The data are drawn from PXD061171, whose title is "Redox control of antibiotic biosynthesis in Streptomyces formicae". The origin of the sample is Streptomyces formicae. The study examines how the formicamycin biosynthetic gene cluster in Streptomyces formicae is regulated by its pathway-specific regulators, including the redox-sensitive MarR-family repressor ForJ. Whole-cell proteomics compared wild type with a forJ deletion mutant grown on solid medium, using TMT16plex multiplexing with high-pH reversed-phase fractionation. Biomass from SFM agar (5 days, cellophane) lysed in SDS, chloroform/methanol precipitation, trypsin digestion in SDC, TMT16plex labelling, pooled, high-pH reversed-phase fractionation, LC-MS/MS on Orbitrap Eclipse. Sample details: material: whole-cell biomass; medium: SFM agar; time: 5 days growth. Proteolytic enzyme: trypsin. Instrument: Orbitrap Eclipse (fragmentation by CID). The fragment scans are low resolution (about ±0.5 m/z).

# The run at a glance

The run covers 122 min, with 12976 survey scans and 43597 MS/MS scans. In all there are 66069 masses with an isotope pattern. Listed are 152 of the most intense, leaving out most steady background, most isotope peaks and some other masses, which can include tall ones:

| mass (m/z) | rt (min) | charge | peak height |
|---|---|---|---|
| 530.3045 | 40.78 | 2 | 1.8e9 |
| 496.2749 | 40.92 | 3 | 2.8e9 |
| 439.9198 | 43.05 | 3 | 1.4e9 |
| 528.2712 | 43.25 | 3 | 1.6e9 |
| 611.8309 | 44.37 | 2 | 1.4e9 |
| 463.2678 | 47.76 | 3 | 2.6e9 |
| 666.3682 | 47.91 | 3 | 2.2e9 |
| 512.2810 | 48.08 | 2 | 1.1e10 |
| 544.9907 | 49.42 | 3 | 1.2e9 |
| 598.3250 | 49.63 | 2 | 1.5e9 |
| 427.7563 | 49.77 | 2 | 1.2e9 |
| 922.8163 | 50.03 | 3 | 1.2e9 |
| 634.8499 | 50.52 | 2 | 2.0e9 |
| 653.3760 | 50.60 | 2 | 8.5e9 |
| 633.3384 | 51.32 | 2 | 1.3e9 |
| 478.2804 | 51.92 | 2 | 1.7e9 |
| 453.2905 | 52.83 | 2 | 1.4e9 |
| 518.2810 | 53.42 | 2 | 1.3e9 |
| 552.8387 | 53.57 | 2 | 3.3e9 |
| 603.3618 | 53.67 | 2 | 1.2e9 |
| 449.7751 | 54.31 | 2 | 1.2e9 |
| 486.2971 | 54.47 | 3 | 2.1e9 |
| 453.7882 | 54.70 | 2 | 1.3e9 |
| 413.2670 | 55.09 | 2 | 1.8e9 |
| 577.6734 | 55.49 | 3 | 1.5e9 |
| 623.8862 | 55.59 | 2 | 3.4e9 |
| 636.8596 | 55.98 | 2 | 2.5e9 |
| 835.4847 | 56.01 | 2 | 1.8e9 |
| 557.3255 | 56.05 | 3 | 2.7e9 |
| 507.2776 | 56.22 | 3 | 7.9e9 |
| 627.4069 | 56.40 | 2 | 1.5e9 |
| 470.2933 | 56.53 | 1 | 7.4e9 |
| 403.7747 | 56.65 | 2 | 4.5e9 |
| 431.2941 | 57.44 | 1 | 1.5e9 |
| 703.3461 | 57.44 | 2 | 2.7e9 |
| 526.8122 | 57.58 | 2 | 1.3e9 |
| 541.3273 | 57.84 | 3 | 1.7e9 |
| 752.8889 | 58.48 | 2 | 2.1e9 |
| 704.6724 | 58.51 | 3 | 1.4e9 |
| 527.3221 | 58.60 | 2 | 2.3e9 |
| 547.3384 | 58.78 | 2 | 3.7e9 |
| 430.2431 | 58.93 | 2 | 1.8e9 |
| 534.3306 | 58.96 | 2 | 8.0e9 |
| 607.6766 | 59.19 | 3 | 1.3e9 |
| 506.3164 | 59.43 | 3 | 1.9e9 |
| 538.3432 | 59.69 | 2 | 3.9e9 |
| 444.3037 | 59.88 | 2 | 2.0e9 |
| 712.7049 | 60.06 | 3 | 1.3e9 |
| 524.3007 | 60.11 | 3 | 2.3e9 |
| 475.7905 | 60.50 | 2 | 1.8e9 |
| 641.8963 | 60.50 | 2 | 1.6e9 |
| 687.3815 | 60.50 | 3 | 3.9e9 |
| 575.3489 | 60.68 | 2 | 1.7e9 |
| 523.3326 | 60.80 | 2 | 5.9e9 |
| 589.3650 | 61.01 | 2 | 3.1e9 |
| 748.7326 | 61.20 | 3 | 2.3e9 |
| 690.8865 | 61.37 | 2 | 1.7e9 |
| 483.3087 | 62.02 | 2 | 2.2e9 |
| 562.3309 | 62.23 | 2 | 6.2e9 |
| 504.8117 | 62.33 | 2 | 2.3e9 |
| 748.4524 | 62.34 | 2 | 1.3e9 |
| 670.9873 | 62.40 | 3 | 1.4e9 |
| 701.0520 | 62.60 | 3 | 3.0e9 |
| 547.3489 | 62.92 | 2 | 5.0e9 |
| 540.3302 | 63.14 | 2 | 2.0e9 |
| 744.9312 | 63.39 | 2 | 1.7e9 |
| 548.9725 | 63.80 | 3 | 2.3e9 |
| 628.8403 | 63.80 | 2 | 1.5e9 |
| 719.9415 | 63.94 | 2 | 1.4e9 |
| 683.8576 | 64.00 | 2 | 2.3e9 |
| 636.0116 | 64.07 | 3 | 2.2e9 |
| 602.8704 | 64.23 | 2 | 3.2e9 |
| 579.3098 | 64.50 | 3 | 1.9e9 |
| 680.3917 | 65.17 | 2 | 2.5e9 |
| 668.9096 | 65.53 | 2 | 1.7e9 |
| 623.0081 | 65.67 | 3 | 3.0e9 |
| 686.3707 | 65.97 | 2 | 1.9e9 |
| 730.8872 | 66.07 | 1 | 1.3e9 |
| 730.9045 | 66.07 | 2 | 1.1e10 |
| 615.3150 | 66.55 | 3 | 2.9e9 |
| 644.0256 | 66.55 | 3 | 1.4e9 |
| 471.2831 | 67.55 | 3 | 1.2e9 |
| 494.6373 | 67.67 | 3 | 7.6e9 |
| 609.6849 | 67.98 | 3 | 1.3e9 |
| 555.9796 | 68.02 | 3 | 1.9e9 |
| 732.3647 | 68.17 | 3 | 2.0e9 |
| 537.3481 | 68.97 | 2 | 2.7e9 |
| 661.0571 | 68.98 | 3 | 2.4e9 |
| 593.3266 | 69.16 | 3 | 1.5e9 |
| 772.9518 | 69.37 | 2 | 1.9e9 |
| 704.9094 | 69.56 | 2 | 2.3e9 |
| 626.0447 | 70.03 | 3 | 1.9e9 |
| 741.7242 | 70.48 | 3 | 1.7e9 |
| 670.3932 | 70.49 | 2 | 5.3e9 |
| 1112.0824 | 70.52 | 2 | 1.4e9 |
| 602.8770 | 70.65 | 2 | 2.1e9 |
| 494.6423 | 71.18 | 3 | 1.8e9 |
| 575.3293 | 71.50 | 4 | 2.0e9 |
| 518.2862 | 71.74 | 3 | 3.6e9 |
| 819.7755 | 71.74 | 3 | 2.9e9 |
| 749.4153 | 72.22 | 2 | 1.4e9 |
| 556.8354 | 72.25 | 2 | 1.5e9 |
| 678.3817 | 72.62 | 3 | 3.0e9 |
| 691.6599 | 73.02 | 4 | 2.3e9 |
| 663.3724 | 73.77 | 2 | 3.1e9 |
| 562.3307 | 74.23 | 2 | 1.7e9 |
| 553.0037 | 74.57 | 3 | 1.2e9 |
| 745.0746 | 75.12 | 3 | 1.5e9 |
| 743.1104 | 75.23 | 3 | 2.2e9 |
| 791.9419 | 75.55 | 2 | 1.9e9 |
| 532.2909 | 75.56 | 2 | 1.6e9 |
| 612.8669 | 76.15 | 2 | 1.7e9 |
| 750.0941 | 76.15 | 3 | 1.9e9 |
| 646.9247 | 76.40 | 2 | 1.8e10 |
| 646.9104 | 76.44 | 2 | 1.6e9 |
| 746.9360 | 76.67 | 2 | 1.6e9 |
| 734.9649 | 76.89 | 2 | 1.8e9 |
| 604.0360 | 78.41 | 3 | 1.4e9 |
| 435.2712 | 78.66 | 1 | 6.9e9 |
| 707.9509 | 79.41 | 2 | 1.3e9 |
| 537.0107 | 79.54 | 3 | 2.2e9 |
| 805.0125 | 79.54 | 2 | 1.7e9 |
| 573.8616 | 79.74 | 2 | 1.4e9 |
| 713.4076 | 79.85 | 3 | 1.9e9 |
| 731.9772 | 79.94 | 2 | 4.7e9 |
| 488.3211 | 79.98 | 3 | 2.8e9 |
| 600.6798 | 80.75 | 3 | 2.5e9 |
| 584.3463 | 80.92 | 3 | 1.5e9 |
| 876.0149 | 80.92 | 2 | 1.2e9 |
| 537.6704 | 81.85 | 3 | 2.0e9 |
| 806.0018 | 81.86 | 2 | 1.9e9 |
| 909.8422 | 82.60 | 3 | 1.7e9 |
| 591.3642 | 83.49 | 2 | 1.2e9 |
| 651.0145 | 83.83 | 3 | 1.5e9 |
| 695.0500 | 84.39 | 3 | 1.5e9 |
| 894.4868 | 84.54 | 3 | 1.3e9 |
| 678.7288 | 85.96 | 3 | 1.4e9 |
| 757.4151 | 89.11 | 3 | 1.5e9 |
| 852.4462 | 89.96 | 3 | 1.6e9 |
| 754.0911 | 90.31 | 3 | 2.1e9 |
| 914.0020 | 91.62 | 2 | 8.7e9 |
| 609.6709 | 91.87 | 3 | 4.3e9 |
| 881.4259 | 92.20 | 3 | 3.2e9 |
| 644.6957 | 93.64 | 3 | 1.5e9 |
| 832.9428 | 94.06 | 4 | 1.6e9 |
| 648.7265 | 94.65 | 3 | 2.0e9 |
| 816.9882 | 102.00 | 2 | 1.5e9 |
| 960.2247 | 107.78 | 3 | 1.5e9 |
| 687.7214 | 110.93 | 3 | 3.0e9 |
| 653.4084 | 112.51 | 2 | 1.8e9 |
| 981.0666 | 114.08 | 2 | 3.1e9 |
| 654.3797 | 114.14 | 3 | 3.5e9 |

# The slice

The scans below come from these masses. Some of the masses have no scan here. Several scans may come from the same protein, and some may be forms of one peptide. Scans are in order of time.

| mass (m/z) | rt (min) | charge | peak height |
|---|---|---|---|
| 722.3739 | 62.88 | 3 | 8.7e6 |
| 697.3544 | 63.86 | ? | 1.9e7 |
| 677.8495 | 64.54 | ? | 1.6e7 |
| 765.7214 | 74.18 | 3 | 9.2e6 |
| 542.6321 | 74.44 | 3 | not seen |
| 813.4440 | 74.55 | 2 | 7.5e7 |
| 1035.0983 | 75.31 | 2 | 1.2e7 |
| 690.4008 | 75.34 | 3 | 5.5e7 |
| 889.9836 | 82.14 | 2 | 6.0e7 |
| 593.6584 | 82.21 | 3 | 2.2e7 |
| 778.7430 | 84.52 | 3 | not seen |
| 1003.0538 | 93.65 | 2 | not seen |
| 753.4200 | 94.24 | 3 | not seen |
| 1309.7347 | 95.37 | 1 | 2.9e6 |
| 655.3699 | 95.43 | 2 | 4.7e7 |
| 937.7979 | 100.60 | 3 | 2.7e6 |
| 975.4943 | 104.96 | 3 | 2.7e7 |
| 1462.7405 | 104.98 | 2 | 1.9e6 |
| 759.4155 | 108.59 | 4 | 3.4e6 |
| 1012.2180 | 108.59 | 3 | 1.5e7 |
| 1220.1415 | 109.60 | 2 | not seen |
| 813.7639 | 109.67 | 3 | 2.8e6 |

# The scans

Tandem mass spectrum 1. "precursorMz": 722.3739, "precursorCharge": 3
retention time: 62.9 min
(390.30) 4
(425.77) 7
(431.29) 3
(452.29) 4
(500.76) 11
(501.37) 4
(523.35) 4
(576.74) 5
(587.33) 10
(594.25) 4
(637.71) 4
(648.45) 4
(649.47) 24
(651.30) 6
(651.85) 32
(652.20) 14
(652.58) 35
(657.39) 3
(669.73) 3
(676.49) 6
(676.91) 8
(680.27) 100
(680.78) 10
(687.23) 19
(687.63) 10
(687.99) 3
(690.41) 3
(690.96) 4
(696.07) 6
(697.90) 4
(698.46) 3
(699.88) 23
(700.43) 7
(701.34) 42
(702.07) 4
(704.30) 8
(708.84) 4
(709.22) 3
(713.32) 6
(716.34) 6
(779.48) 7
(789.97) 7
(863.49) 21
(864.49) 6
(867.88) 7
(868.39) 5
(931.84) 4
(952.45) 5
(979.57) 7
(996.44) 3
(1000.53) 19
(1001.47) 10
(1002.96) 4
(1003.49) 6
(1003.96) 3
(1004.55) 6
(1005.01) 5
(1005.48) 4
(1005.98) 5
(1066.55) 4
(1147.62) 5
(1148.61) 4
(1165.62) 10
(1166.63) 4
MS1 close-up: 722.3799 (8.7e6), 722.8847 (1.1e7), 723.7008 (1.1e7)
Best match: [TMTpro]-FAQQAESVHFEGVQQR
Probability correct: 0.99
Protein: Cholesterol esterase (KY5_5546, A0A291QGF0)
Fragment ions: 431.29 y3, 452.29 b1, 500.76 y8++, 523.35 b2, 587.33 y5, 649.47 y11-H2O++, 651.85 b9++, 779.48 b4, 789.97 b11++, 863.49 y7, 864.49 y7 isotope, 979.57 b6, 1000.53 y8, 1001.47 y8 isotope, 1066.55 b7, 1147.62 b8-H2O, 1165.62 b8, 1166.63 b8 isotope

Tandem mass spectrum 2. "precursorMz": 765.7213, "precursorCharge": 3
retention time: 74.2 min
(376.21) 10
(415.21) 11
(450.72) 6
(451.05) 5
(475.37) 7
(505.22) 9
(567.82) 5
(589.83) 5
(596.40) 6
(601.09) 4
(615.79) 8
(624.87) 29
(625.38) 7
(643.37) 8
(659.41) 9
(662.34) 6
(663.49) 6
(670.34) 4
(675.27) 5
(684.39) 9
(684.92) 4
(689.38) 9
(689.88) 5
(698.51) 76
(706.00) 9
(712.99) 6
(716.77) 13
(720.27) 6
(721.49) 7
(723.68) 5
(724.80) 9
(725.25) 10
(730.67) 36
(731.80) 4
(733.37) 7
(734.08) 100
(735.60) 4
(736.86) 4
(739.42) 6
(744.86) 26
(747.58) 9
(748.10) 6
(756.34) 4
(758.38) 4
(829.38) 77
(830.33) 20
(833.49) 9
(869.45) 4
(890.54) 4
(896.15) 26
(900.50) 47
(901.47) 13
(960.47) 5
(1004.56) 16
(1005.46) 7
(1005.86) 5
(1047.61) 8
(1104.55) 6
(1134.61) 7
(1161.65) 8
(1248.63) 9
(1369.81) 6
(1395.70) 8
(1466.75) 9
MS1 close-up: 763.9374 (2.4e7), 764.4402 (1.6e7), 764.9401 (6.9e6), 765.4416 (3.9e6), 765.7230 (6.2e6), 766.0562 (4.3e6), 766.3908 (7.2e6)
Best match: [TMTpro]-GLSTGLGDEGGFAPNLESNR
Probability correct: 0.99
Protein: Enolase (eno, A0A291Q9C5)
Fragment ions: 376.21 y3, 415.21 y7++, 450.72 y8++, 475.37 b2, 505.22 y4, 596.40 b10++, 615.79 b11-H2O++, 624.87 b11++, 663.49 b4, 689.38 b12-H2O++, 698.51 b12++, 720.27 b5, 724.80 b13-H2O++, 734.08 b13++, 829.38 y7, 830.33 y7 isotope, 833.49 b6, 890.54 b7, 896.15 b16++, 900.50 y8, 901.47 y8 isotope, 960.47 b17++, 1047.61 y9, 1104.55 y10, 1134.61 b9, 1161.65 y11, 1248.63 b11, 1395.70 b12, 1466.75 b13

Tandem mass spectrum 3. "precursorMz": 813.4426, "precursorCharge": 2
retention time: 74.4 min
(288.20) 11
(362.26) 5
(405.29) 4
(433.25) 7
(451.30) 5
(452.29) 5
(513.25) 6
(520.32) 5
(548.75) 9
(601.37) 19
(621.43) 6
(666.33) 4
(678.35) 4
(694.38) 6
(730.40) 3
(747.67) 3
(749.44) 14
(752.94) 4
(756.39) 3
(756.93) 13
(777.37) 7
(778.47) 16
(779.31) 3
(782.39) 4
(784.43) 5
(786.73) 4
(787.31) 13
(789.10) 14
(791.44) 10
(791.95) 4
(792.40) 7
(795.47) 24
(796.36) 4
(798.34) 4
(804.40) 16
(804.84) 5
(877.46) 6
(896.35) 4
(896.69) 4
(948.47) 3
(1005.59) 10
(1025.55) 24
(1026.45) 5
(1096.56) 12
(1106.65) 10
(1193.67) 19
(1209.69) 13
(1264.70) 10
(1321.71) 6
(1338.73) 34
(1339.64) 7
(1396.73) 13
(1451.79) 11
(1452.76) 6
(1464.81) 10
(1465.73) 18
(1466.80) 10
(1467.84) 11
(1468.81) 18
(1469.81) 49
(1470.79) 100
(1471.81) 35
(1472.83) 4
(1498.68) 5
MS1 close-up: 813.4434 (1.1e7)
Best match: [TMTpro]-GASTGAFEAIELR
Probability correct: 0.99
Protein: Enolase (eno, A0A291Q9C5)
Fragment ions: 288.20 y2, 362.26 b1, 405.29 a2, 433.25 b2, 513.25 y4-NH3, 520.32 b3, 601.37 y5, 621.43 b4, 678.35 b5, 730.40 y6, 749.44 b6, 804.40 prec-H2O++, 877.46 y7, 896.35 b7, 948.47 y8, 1005.59 y9, 1025.55 b8, 1026.45 b8 isotope, 1096.56 b9, 1106.65 y10, 1193.67 y11, 1209.69 b10, 1264.70 y12, 1321.71 b11-NH3, 1338.73 b11, 1339.64 b11 isotope, 1451.79 b12, 1452.76 b12 isotope

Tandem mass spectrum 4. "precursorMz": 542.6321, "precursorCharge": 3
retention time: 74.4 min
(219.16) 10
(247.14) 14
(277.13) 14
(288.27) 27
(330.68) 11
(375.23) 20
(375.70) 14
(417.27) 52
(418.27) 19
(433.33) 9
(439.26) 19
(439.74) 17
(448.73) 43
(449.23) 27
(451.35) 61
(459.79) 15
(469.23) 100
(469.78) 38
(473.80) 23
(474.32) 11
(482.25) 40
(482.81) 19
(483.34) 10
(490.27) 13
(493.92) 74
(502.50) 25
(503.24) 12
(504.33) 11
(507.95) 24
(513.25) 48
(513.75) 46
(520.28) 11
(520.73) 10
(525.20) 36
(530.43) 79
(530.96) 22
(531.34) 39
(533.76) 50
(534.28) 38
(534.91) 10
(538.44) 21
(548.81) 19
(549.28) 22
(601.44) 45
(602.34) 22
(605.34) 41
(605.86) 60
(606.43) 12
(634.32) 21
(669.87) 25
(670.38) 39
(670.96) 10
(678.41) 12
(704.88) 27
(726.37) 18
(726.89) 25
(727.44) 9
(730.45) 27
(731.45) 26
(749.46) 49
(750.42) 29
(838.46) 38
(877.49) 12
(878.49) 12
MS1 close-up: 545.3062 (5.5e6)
The same neutral mass as scan 3, at another charge and at about the same time. Recurring here: that scan's b2, b3, b5, b6, y2, y5, y6 and y7.
Best match: [TMTpro]-GASTGAFEAIELR
Probability correct: 0.99
Protein: Enolase (eno, A0A291Q9C5)
Fragment ions: 288.27 y2, 375.23 b6++, 417.27 y3, 418.27 y3 isotope, 433.33 b2, 439.26 y7++, 448.73 b7++, 503.24 y9++, 513.25 b8++, 520.28 b3, 530.43 y4, 548.81 b9++, 601.44 y5, 602.34 y5 isotope, 605.34 b10++, 669.87 b11++, 678.41 b5, 726.37 b12++, 730.45 y6, 749.46 b6, 750.42 b6 isotope, 877.49 y7

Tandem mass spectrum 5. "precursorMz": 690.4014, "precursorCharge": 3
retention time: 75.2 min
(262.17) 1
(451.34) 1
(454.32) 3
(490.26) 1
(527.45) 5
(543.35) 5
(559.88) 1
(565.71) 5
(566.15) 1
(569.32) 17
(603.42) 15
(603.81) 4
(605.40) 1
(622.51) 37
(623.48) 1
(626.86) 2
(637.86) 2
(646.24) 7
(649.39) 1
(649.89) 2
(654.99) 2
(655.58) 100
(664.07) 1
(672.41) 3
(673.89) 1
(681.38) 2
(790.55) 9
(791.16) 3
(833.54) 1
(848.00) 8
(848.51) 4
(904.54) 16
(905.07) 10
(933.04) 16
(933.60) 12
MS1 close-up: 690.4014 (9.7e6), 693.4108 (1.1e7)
Best match: [TMTpro]-VAK[TMTpro]PTFNNVDIGVS
Probability correct: 0.90
Protein: Cholesterol esterase (KY5_5546, A0A291QGF0)
Fragment ions: 454.32 b3++, 790.55 b9++, 848.00 b10++, 904.54 b11++, 933.04 b12++

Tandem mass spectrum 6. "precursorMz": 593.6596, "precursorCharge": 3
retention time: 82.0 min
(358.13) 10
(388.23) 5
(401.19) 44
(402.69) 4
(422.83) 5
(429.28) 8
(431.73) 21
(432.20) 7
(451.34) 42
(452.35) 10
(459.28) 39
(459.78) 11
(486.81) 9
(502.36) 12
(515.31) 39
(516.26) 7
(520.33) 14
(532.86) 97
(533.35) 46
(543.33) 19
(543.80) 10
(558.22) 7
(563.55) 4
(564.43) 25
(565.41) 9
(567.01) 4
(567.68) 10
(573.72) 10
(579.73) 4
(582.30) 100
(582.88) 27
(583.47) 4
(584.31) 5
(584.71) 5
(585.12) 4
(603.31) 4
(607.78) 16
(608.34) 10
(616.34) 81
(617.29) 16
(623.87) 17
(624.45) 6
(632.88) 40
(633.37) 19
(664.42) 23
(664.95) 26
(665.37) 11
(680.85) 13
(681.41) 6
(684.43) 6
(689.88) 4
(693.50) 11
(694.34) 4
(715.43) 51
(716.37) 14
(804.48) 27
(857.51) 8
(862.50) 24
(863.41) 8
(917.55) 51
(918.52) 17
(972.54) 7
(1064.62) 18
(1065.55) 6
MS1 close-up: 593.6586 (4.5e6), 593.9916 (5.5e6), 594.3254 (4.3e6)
Best match: [TMTpro]-IVGDDLFVTNPER
Probability correct: 0.99
Protein: Enolase (eno, A0A291Q9C5)
Fragment ions: 358.13 y6++, 401.19 y3, 422.83 y7-H2O++, 431.73 y7++, 459.28 b6++, 515.31 y4, 516.26 y4 isotope, 532.86 b7++, 582.30 b8++, 603.31 y10++, 616.34 y5, 617.29 y5 isotope, 632.88 b9++, 689.88 b10++, 715.43 y6, 716.37 y6 isotope, 804.48 b5, 862.50 y7, 863.41 y7 isotope, 917.55 b6, 918.52 b6 isotope, 1064.62 b7, 1065.55 b7 isotope

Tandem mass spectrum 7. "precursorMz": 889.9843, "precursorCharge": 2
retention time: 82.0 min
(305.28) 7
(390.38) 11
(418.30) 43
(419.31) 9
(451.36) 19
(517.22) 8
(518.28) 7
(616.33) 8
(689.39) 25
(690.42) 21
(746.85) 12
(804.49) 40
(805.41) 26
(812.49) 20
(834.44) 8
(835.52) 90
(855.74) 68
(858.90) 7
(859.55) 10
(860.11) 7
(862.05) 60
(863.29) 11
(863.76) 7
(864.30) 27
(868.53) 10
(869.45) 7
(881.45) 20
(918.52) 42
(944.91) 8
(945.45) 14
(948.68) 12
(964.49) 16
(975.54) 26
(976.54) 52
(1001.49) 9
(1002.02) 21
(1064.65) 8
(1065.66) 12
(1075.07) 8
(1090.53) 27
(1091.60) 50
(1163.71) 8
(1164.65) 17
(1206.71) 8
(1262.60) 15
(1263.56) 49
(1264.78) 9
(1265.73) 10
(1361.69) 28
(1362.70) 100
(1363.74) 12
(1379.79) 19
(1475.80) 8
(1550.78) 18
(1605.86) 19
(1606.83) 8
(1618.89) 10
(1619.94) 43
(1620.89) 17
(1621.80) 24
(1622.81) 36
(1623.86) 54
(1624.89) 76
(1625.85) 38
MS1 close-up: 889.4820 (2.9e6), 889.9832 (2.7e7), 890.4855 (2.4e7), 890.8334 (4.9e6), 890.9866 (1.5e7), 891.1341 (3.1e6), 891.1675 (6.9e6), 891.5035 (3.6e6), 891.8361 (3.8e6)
The same neutral mass as scan 6, in a different charge state and at about the same time. The peaks in common include scan 6's b5, b7 and y5.
Best match: [TMTpro]-IVGDDLFVTNPER
Probability correct: 0.99
Protein: Enolase (eno, A0A291Q9C5)
Fragment ions: 390.38 a1, 418.30 b1, 419.31 b1 isotope, 517.22 b2, 616.33 y5, 689.39 b4, 804.49 b5, 805.41 b5 isotope, 975.54 y8, 1064.65 b7, 1090.53 y9, 1163.71 b8, 1262.60 y11, 1361.69 y12, 1475.80 b11

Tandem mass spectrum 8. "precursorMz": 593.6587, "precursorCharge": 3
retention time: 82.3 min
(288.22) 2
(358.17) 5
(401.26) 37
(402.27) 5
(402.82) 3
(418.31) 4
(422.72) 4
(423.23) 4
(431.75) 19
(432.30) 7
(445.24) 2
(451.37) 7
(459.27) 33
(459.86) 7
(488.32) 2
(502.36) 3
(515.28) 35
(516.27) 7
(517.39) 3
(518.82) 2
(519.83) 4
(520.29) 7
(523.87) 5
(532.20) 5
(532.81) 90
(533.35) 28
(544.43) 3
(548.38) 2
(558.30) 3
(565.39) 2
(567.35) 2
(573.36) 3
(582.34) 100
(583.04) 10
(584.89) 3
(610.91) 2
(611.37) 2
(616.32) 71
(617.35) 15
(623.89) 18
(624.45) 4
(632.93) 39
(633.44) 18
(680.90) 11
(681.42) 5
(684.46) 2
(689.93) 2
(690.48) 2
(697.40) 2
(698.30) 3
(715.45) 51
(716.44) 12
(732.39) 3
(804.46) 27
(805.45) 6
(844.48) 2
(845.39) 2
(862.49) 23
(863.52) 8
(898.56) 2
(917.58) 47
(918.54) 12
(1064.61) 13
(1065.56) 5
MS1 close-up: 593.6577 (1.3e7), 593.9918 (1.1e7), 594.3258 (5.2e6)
The same neutral mass as scan 7, in a different charge state and at about the same time. The peaks in common include that scan's b1, b5, b7 and y5.
Best match: [TMTpro]-IVGDDLFVTNPER
Probability correct: 0.99
Protein: Enolase (eno, A0A291Q9C5)
Fragment ions: 358.17 y6++, 401.26 y3, 402.27 y3 isotope, 418.31 b1, 431.75 y7++, 459.27 b6++, 488.32 y8++, 515.28 y4, 516.27 y4 isotope, 523.87 b7-H2O++, 532.81 b7++, 573.36 b8-H2O++, 582.34 b8++, 616.32 y5, 617.35 y5 isotope, 623.89 b9-H2O++, 632.93 b9++, 680.90 b10-H2O++, 689.93 b10++, 715.45 y6, 716.44 y6 isotope, 804.46 b5, 805.45 b5 isotope, 862.49 y7, 863.52 y7 isotope, 917.58 b6, 918.54 b6 isotope, 1064.61 b7, 1065.56 b7 isotope

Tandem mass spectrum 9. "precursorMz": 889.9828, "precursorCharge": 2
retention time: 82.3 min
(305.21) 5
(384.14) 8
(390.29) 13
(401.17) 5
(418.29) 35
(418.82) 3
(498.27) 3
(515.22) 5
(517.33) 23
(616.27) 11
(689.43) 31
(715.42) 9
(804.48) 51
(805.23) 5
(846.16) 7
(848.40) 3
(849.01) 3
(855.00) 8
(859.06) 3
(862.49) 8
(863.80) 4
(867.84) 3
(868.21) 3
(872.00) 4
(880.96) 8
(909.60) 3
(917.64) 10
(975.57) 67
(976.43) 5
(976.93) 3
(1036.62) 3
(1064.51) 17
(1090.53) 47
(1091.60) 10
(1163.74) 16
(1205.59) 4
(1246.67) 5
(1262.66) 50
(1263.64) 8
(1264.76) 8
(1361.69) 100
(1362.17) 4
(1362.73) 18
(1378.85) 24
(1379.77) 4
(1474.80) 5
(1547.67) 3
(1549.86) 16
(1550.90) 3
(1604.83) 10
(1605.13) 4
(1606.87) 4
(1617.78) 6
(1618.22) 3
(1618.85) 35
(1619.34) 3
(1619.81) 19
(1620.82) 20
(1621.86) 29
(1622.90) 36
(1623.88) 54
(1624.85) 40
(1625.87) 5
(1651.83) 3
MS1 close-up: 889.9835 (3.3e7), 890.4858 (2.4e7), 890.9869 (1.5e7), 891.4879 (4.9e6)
The same precursor as scan 7 and at about the same time. Shared peaks include that scan's b5, b7, b8, y5, y8, y9, y11 and y12.
Best match: [TMTpro]-IVGDDLFVTNPER
Probability correct: 0.99
Protein: Enolase (eno, A0A291Q9C5)
Fragment ions: 384.14 y3-NH3, 390.29 a1, 401.17 y3, 418.29 b1, 498.27 y4-NH3, 515.22 y4, 517.33 b2, 616.27 y5, 689.43 b4, 715.42 y6, 804.48 b5, 862.49 y7, 880.96 prec-H2O++, 917.64 b6, 975.57 y8, 976.43 y8 isotope, 1036.62 a7, 1064.51 b7, 1090.53 y9, 1091.60 y9 isotope, 1163.74 b8, 1205.59 y10, 1246.67 b9-H2O, 1262.66 y11, 1263.64 y11 isotope, 1264.76 b9, 1361.69 y12, 1378.85 b10, 1379.77 b10 isotope, 1604.83 b12

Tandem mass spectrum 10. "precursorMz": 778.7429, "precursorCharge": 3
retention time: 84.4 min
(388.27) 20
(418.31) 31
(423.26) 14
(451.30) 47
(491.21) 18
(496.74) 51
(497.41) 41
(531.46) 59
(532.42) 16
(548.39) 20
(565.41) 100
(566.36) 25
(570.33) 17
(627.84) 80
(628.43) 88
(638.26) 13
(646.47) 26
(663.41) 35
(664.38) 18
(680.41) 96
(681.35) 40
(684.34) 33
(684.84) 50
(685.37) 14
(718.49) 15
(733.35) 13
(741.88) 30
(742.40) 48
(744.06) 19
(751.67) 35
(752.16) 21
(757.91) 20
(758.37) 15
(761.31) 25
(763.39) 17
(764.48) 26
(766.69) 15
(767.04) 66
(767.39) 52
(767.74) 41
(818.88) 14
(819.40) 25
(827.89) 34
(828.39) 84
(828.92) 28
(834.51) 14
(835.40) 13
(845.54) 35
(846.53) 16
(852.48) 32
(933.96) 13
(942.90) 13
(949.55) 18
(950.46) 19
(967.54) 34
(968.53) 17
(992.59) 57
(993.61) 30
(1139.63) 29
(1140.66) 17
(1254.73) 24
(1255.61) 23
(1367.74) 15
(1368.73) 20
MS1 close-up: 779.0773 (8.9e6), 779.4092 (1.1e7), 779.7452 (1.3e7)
Best match: [TMTpro]-LIDQAM[Oxidation]FDLDATDNK[TMTpro]
Probability correct: 0.99
Protein: Enolase (eno, A0A291Q9C5)
Fragment ions: 418.31 b1, 451.30 y1, 531.46 b2, 532.42 b2 isotope, 548.39 y2-NH3, 565.41 y2, 566.36 y2 isotope, 570.33 b7++, 627.84 b8++, 646.47 b3, 680.41 y3, 681.35 y3 isotope, 684.84 b9++, 741.88 b10++, 763.39 y4-H2O, 764.48 y4-NH3, 828.39 b12++, 834.51 y5-H2O, 845.54 b5, 846.53 b5 isotope, 852.48 y5, 949.55 y6-H2O, 967.54 y6, 968.53 y6 isotope, 992.59 b6, 993.61 b6 isotope, 1139.63 b7, 1140.66 b7 isotope, 1254.73 b8, 1255.61 b8 isotope, 1367.74 b9

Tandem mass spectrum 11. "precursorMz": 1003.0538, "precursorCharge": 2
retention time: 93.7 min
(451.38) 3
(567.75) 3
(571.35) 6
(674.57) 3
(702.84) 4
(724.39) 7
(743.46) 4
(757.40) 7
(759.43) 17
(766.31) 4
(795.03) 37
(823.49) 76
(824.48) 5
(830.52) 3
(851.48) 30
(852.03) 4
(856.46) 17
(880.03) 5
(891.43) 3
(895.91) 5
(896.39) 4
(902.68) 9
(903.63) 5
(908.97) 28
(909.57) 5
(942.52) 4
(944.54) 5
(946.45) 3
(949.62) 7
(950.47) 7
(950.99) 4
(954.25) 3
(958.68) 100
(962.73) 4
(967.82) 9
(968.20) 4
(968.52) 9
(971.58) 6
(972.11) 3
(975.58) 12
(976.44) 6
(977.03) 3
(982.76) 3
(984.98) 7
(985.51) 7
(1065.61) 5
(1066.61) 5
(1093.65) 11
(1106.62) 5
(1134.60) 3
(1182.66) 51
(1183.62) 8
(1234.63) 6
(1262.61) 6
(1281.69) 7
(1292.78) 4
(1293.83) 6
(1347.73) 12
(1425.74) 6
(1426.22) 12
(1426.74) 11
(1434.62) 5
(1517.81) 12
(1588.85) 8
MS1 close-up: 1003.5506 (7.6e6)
Best match: [TMTpro]-QAGYVPGEQIGLALDVA
Probability correct: 0.90
Protein: Enolase (eno, A0A291Q9C5)
Fragment ions: 724.39 b4, 823.49 b5, 824.48 b5 isotope, 949.62 a7, 1106.62 b8, 1182.66 y12, 1183.62 y12 isotope, 1234.63 b9, 1281.69 y13, 1347.73 b10, 1426.74 y14-H2O, 1517.81 b12, 1588.85 b13

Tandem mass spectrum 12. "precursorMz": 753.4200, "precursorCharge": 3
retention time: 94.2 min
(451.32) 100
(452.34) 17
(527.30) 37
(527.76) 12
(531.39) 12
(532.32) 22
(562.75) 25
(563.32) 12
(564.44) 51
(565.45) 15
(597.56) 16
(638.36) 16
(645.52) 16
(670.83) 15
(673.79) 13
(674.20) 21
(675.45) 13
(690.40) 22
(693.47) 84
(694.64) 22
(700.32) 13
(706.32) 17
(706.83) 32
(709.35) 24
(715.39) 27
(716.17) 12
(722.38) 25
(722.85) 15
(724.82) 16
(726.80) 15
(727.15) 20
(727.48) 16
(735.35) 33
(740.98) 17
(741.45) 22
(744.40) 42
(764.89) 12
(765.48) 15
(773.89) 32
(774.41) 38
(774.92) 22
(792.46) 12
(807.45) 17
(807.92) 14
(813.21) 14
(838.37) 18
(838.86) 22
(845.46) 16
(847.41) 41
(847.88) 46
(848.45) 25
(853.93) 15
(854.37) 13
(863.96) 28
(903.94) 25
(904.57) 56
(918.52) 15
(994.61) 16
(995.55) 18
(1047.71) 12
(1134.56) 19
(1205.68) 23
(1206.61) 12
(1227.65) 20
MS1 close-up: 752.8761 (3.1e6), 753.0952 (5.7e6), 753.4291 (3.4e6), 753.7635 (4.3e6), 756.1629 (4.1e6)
Best match: [TMTpro]-VSLAVAHAASEASDLPLFR
Probability correct: 0.99
Protein: Enolase (eno, A0A291Q9C5)
Fragment ions: 527.30 b8++, 532.32 y4, 562.75 b9++, 645.52 y5, 670.83 b11++, 675.45 b4, 706.83 b12++, 774.41 b5, 792.46 y15++, 807.45 b14++, 845.46 b6, 847.41 y7, 863.96 b15++, 918.52 y8, 1047.71 y9, 1134.56 y10, 1205.68 y11, 1206.61 y11 isotope

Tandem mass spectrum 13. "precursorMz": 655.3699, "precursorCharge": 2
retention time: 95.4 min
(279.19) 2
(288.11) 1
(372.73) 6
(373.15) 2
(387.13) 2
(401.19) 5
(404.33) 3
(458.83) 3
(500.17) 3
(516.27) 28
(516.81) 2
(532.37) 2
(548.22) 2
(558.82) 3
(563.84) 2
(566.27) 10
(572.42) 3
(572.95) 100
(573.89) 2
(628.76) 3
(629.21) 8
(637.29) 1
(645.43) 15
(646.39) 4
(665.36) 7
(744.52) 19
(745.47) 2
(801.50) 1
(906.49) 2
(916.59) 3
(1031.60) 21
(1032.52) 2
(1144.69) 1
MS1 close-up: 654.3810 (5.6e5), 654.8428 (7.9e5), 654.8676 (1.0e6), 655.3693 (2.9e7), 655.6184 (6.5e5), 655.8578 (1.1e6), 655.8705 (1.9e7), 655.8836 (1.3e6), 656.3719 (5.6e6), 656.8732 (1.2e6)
Best match: [TMTpro]-VQIVGDDLF
Probability correct: 0.99
Protein: Enolase (eno, A0A291Q9C5)
Fragment ions: 279.19 y2, 404.33 b1, 532.37 b2, 548.22 y5-H2O, 566.27 y5, 645.43 b3, 665.36 y6, 744.52 b4, 745.47 b4 isotope, 801.50 b5, 906.49 y8, 916.59 b6, 1031.60 b7, 1032.52 b7 isotope, 1144.69 b8

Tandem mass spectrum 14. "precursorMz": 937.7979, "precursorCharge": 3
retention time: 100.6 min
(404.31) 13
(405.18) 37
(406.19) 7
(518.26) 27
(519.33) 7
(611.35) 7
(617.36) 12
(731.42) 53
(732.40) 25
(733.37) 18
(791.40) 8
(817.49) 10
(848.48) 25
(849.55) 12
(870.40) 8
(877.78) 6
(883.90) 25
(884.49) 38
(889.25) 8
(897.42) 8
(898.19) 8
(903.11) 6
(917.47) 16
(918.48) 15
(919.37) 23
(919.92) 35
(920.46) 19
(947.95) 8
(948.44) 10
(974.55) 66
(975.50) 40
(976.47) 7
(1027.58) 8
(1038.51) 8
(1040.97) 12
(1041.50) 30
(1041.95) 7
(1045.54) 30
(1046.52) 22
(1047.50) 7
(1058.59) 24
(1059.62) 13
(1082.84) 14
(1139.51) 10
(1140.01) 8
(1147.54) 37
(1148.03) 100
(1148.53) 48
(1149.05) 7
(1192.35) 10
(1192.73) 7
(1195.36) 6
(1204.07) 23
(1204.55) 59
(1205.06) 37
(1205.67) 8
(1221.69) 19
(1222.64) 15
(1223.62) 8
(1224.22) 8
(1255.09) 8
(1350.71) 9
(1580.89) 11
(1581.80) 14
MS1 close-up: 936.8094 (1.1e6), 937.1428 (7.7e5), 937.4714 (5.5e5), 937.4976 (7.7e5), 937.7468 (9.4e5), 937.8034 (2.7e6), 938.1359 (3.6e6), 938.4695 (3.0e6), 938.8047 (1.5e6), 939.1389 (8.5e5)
Best match: [TMTpro]-VSIEDPLYEDDWAGWNVITER
Probability correct: 0.99
Protein: Enolase (eno, A0A291Q9C5)
Fragment ions: 404.31 b1, 405.18 y3, 406.19 y3 isotope, 518.26 y4, 519.33 y4 isotope, 611.35 b8++, 617.36 y5, 731.42 y6, 732.40 y6 isotope, 848.48 b5, 849.55 b5 isotope, 883.90 b12++, 917.47 y7, 919.92 b13++, 948.44 b14++, 974.55 y8, 975.50 y8 isotope, 1027.58 y9-H2O, 1040.97 b15++, 1045.54 y9, 1046.52 y9 isotope, 1058.59 b7, 1059.62 b7 isotope, 1148.03 b17++, 1204.07 b18++, 1221.69 b8, 1222.64 b8 isotope, 1255.09 b19++, 1350.71 b9, 1580.89 b11, 1581.80 b11 isotope

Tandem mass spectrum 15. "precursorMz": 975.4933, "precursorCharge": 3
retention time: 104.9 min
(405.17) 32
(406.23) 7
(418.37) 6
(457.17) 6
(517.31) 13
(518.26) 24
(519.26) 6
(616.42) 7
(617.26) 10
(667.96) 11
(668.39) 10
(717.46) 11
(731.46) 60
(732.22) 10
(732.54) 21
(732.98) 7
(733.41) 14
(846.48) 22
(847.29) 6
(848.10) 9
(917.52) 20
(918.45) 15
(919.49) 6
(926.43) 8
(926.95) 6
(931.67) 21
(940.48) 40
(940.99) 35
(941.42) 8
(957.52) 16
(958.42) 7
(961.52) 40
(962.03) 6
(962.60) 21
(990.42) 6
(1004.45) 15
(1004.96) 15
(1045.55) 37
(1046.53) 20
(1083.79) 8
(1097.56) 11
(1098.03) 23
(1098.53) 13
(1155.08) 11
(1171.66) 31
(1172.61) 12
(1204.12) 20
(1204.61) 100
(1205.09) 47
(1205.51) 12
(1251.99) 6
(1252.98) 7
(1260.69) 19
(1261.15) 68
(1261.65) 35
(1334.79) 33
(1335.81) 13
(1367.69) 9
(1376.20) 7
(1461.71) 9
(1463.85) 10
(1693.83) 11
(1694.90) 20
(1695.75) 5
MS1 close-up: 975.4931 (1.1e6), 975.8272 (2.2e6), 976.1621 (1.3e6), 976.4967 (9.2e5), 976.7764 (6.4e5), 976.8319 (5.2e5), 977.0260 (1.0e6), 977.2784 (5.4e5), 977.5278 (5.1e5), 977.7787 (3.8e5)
Against scan 14, the neutral mass is about 113.09 Da heavier. Shared peaks include scan 14's y3, y4, y5, y7 and y9. Shifted by that mass, divided by the ion's charge: that scan's b1 to 517.31 (b2 here), b5 to 961.52 (b6 here), b7 to 1171.66 (b8 here), b8 to 1334.79 (b9 here), b8++ to 667.96 (b9++ here).
Best match: [TMTpro]-LVSIEDPLYEDDWAGWNVITER
Probability correct: 0.99
Protein: Enolase (eno, A0A291Q9C5)
Fragment ions: 405.17 y3, 406.23 y3 isotope, 418.37 b1, 517.31 b2, 518.26 y4, 519.26 y4 isotope, 616.42 y10++, 617.26 y5, 667.96 b9++, 717.46 b4, 731.46 y6 or y12++, 846.48 b5, 847.29 b5 isotope, 917.52 y7, 931.67 b13-H2O++, 940.48 b13++, 957.52 y8-NH3, 958.42 y8-NH3 isotope, 961.52 b6, 1004.96 b15++, 1045.55 y9, 1046.53 y9 isotope, 1098.03 b16++, 1171.66 b8, 1172.61 b8 isotope, 1204.12 b18++, 1260.69 b19++, 1334.79 b9, 1335.81 b9 isotope, 1461.71 y12, 1463.85 b10, 1693.83 b12

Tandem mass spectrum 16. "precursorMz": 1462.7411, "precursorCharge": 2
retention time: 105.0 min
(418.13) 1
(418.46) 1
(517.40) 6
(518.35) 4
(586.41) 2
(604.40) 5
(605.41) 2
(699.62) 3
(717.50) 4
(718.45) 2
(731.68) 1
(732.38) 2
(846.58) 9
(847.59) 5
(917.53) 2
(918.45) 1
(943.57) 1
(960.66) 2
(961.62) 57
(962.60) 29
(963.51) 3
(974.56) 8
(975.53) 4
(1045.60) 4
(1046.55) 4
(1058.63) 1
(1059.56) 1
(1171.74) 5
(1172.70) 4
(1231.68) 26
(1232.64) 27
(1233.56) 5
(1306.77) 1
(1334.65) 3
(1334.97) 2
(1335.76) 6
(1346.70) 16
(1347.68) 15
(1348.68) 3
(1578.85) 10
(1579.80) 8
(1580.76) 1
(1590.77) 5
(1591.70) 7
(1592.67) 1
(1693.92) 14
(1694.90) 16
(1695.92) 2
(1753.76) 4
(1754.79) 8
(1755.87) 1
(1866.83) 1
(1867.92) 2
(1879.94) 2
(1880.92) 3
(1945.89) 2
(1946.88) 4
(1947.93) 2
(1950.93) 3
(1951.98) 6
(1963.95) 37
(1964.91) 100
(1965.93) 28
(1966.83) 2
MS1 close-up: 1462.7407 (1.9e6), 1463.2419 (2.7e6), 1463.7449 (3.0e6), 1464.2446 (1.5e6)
Same neutral mass as scan 15, in a different charge state and at about the same time. The peaks in common include scan 15's b5, b6, b8, b9, b12, y4, y7 and y9.
Best match: [TMTpro]-LVSIEDPLYEDDWAGWNVITER
Probability correct: 0.99
Protein: Enolase (eno, A0A291Q9C5)
Fragment ions: 517.40 b2, 518.35 y4, 586.41 b3-H2O, 604.40 b3, 605.41 b3 isotope, 699.62 b4-H2O, 717.50 b4, 718.45 b4 isotope, 846.58 b5, 847.59 b5 isotope, 917.53 y7, 943.57 b6-H2O, 961.62 b6, 962.60 b6 isotope, 974.56 y8, 975.53 y8 isotope, 1045.60 y9, 1058.63 b7, 1171.74 b8, 1172.70 b8 isotope, 1231.68 y10, 1334.65 b9, 1346.70 y11, 1347.68 y11 isotope, 1578.85 b11, 1579.80 b11 isotope, 1590.77 y13, 1693.92 b12, 1694.90 b12 isotope, 1753.76 y14, 1879.94 b13, 1945.89 y16-H2O, 1946.88 y16-NH3, 1947.93 y16-NH3 isotope, 1950.93 b14, 1963.95 y16

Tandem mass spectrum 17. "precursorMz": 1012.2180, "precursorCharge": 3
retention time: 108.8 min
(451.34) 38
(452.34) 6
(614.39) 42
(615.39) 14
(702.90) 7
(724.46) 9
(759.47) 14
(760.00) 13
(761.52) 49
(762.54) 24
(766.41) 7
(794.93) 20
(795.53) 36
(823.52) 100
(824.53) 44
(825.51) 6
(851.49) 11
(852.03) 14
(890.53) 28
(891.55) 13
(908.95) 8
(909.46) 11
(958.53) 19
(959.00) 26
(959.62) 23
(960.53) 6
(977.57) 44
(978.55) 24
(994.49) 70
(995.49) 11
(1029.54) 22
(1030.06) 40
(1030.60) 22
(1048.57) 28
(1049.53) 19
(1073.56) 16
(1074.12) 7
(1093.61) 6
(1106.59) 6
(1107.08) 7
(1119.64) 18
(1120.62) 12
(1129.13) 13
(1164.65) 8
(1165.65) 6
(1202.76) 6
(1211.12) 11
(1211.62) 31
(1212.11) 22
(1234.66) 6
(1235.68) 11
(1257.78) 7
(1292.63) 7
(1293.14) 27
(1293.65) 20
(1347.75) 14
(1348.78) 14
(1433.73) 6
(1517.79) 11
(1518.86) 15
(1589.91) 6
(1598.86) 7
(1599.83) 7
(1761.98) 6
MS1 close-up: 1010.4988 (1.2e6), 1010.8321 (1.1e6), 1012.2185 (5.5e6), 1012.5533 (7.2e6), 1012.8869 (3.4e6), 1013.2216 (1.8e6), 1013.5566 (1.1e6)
Against scan 11, this peptide measures about 1029.54 Da heavier. The peaks in common include scan 11's b4, b5, b9 and b10.
Best match: [TMTpro]-QAGYVPGEQIGLALDVAASEFYK[TMTpro]
Probability correct: 0.99
Protein: Enolase (eno, A0A291Q9C5)
Fragment ions: 451.34 y1, 452.34 y1 isotope, 614.39 y2, 615.39 y2 isotope, 702.90 b11++, 724.46 b4, 759.47 y11++ or b12++, 761.52 y3, 762.54 y3 isotope, 794.93 b13++, 823.52 b5, 824.53 b5 isotope, 851.49 b14++, 890.53 y4, 891.55 y4 isotope, 909.46 b15++, 959.00 b16++, 959.62 b7-H2O or y5-H2O, 977.57 y5 or b7, 994.49 b17++, 1029.54 y16++ or b18++, 1048.57 y6, 1049.53 y6 isotope, 1073.56 b19++, 1107.08 y18++, 1119.64 y7, 1120.62 y7 isotope, 1211.62 b21++, 1234.66 b9, 1347.75 b10, 1348.78 b10 isotope, 1517.79 y11 or b12

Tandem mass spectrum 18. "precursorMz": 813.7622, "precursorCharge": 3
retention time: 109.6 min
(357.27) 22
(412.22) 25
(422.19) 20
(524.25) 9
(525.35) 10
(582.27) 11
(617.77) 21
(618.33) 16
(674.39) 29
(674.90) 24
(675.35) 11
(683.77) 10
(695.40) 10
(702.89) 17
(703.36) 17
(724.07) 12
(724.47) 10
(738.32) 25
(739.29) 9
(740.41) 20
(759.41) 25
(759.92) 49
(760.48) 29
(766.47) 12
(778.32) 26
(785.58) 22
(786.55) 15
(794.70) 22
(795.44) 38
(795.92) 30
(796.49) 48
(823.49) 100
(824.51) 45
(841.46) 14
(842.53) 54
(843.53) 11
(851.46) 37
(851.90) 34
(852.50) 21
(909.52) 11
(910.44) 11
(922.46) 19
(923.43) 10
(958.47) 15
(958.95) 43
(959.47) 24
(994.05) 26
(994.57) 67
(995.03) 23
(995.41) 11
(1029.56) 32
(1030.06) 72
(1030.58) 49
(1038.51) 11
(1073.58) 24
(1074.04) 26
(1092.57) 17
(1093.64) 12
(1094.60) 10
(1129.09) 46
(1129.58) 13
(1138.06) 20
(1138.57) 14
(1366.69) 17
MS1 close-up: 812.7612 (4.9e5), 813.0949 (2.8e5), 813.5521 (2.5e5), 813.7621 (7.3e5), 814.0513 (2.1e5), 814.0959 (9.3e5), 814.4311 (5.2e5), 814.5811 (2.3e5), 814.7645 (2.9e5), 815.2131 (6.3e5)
Compared with scan 17, the neutral mass is about 595.37 Da lighter. Recurring here: scan 17's b4, b5, b11++, b14++, b16++ and b17++. Moved by the same mass: that scan's y7 to 524.25 (y5 here).
Best match: [TMTpro]-QAGYVPGEQIGLALDVAASEF
Probability correct: 0.90
Protein: Enolase (eno, A0A291Q9C5)
Fragment ions: 524.25 y5, 674.39 b10++, 702.89 b11++, 724.47 b4, 738.32 y7, 739.29 y7 isotope, 759.41 b12++, 795.44 b13++, 823.49 b5, 824.51 b5 isotope, 842.53 b14-H2O++, 851.46 y8, 851.90 b14++, 922.46 y9, 923.43 y9 isotope, 958.95 b16++, 994.05 b17++, 1030.06 b18++, 1092.57 y11, 1093.64 y11 isotope, 1138.06 b20++

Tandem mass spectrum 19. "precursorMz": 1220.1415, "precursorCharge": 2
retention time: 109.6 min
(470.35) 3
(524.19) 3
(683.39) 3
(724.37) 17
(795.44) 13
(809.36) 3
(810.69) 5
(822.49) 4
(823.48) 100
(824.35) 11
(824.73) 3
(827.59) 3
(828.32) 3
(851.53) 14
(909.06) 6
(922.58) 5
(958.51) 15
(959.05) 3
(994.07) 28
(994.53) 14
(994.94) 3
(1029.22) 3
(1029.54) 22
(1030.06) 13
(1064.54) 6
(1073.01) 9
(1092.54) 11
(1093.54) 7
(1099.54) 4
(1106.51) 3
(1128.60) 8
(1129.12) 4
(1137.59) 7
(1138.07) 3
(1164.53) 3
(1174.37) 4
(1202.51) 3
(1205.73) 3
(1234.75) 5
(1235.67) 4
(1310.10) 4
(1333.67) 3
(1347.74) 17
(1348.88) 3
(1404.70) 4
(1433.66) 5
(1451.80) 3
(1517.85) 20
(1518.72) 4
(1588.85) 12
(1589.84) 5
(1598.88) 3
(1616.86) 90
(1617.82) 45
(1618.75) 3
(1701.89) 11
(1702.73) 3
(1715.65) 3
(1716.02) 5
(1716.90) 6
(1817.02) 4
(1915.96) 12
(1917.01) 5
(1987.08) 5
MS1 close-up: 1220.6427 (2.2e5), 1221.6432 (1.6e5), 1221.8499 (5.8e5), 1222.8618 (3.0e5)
The same neutral mass as scan 18, at another charge and at about the same time. The peaks in common include that scan's b4, b5, y5, y8, y9 and y11.
Best match: [TMTpro]-QAGYVPGEQIGLALDVAASEF
Probability correct: 0.98
Protein: Enolase (eno, A0A291Q9C5)
Fragment ions: 524.19 y5, 724.37 b4, 795.44 a5, 823.48 b5, 824.35 b5 isotope, 851.53 y8, 922.58 y9, 1092.54 y11, 1093.54 y11 isotope, 1106.51 b8, 1205.73 y12, 1234.75 b9, 1235.67 b9 isotope, 1333.67 y13, 1347.74 b10, 1348.88 b10 isotope, 1404.70 b11, 1517.85 b12, 1518.72 b12 isotope, 1588.85 b13, 1589.84 b13 isotope, 1598.88 y16-H2O, 1616.86 y16, 1617.82 y16 isotope, 1701.89 b14, 1702.73 b14 isotope, 1716.02 y17, 1817.02 b15, 1915.96 b16, 1917.01 b16 isotope, 1987.08 b17

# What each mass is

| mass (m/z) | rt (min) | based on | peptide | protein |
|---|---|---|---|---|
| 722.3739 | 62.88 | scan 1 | [TMTpro]-FAQQAESVHFEGVQQR | Cholesterol esterase (A0A291QGF0) |
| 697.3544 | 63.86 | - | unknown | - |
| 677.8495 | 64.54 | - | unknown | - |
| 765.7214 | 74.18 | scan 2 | [TMTpro]-GLSTGLGDEGGFAPNLESNR | eno |
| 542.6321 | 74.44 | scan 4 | [TMTpro]-GASTGAFEAIELR | eno |
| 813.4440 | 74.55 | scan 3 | [TMTpro]-GASTGAFEAIELR | eno |
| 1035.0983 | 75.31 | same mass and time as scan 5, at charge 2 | [TMTpro]-VAK[TMTpro]PTFNNVDIGVS | Cholesterol esterase (A0A291QGF0) |
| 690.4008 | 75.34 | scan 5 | [TMTpro]-VAK[TMTpro]PTFNNVDIGVS | Cholesterol esterase (A0A291QGF0) |
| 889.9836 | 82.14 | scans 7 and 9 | [TMTpro]-IVGDDLFVTNPER | eno |
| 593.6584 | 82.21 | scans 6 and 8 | [TMTpro]-IVGDDLFVTNPER | eno |
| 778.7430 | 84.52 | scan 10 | [TMTpro]-LIDQAM[Oxidation]FDLDATDNK[TMTpro] | eno |
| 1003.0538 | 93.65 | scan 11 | [TMTpro]-QAGYVPGEQIGLALDVA | eno |
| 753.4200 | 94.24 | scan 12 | [TMTpro]-VSLAVAHAASEASDLPLFR | eno |
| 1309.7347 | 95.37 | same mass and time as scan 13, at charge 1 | [TMTpro]-VQIVGDDLF | eno |
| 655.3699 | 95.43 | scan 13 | [TMTpro]-VQIVGDDLF | eno |
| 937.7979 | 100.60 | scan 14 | [TMTpro]-VSIEDPLYEDDWAGWNVITER | eno |
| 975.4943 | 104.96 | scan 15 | [TMTpro]-LVSIEDPLYEDDWAGWNVITER | eno |
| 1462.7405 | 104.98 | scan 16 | [TMTpro]-LVSIEDPLYEDDWAGWNVITER | eno |
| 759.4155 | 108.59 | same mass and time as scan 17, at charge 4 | [TMTpro]-QAGYVPGEQIGLALDVAASEFYK[TMTpro] | eno |
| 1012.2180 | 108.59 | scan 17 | [TMTpro]-QAGYVPGEQIGLALDVAASEFYK[TMTpro] | eno |
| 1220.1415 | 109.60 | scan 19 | [TMTpro]-QAGYVPGEQIGLALDVAASEF | eno |
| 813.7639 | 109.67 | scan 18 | [TMTpro]-QAGYVPGEQIGLALDVAASEF | eno |

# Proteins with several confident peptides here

- Scans 1 and 5: 2 peptides of Cholesterol esterase (KY5_5546, A0A291QGF0). These scans cover residues 131-144 and 165-180 of its 206 residues.
- Scans 2, 3, 4, 6, 7, 8, 9, 10, 11, 12, 13, 14, 15, 16, 17, 18 and 19: 11 peptides of Enolase (eno, A0A291Q9C5). These scans cover residues 40-52, 89-103, 114-132, 197-216, 228-250, 279-300 and 305-319 of its 426 residues.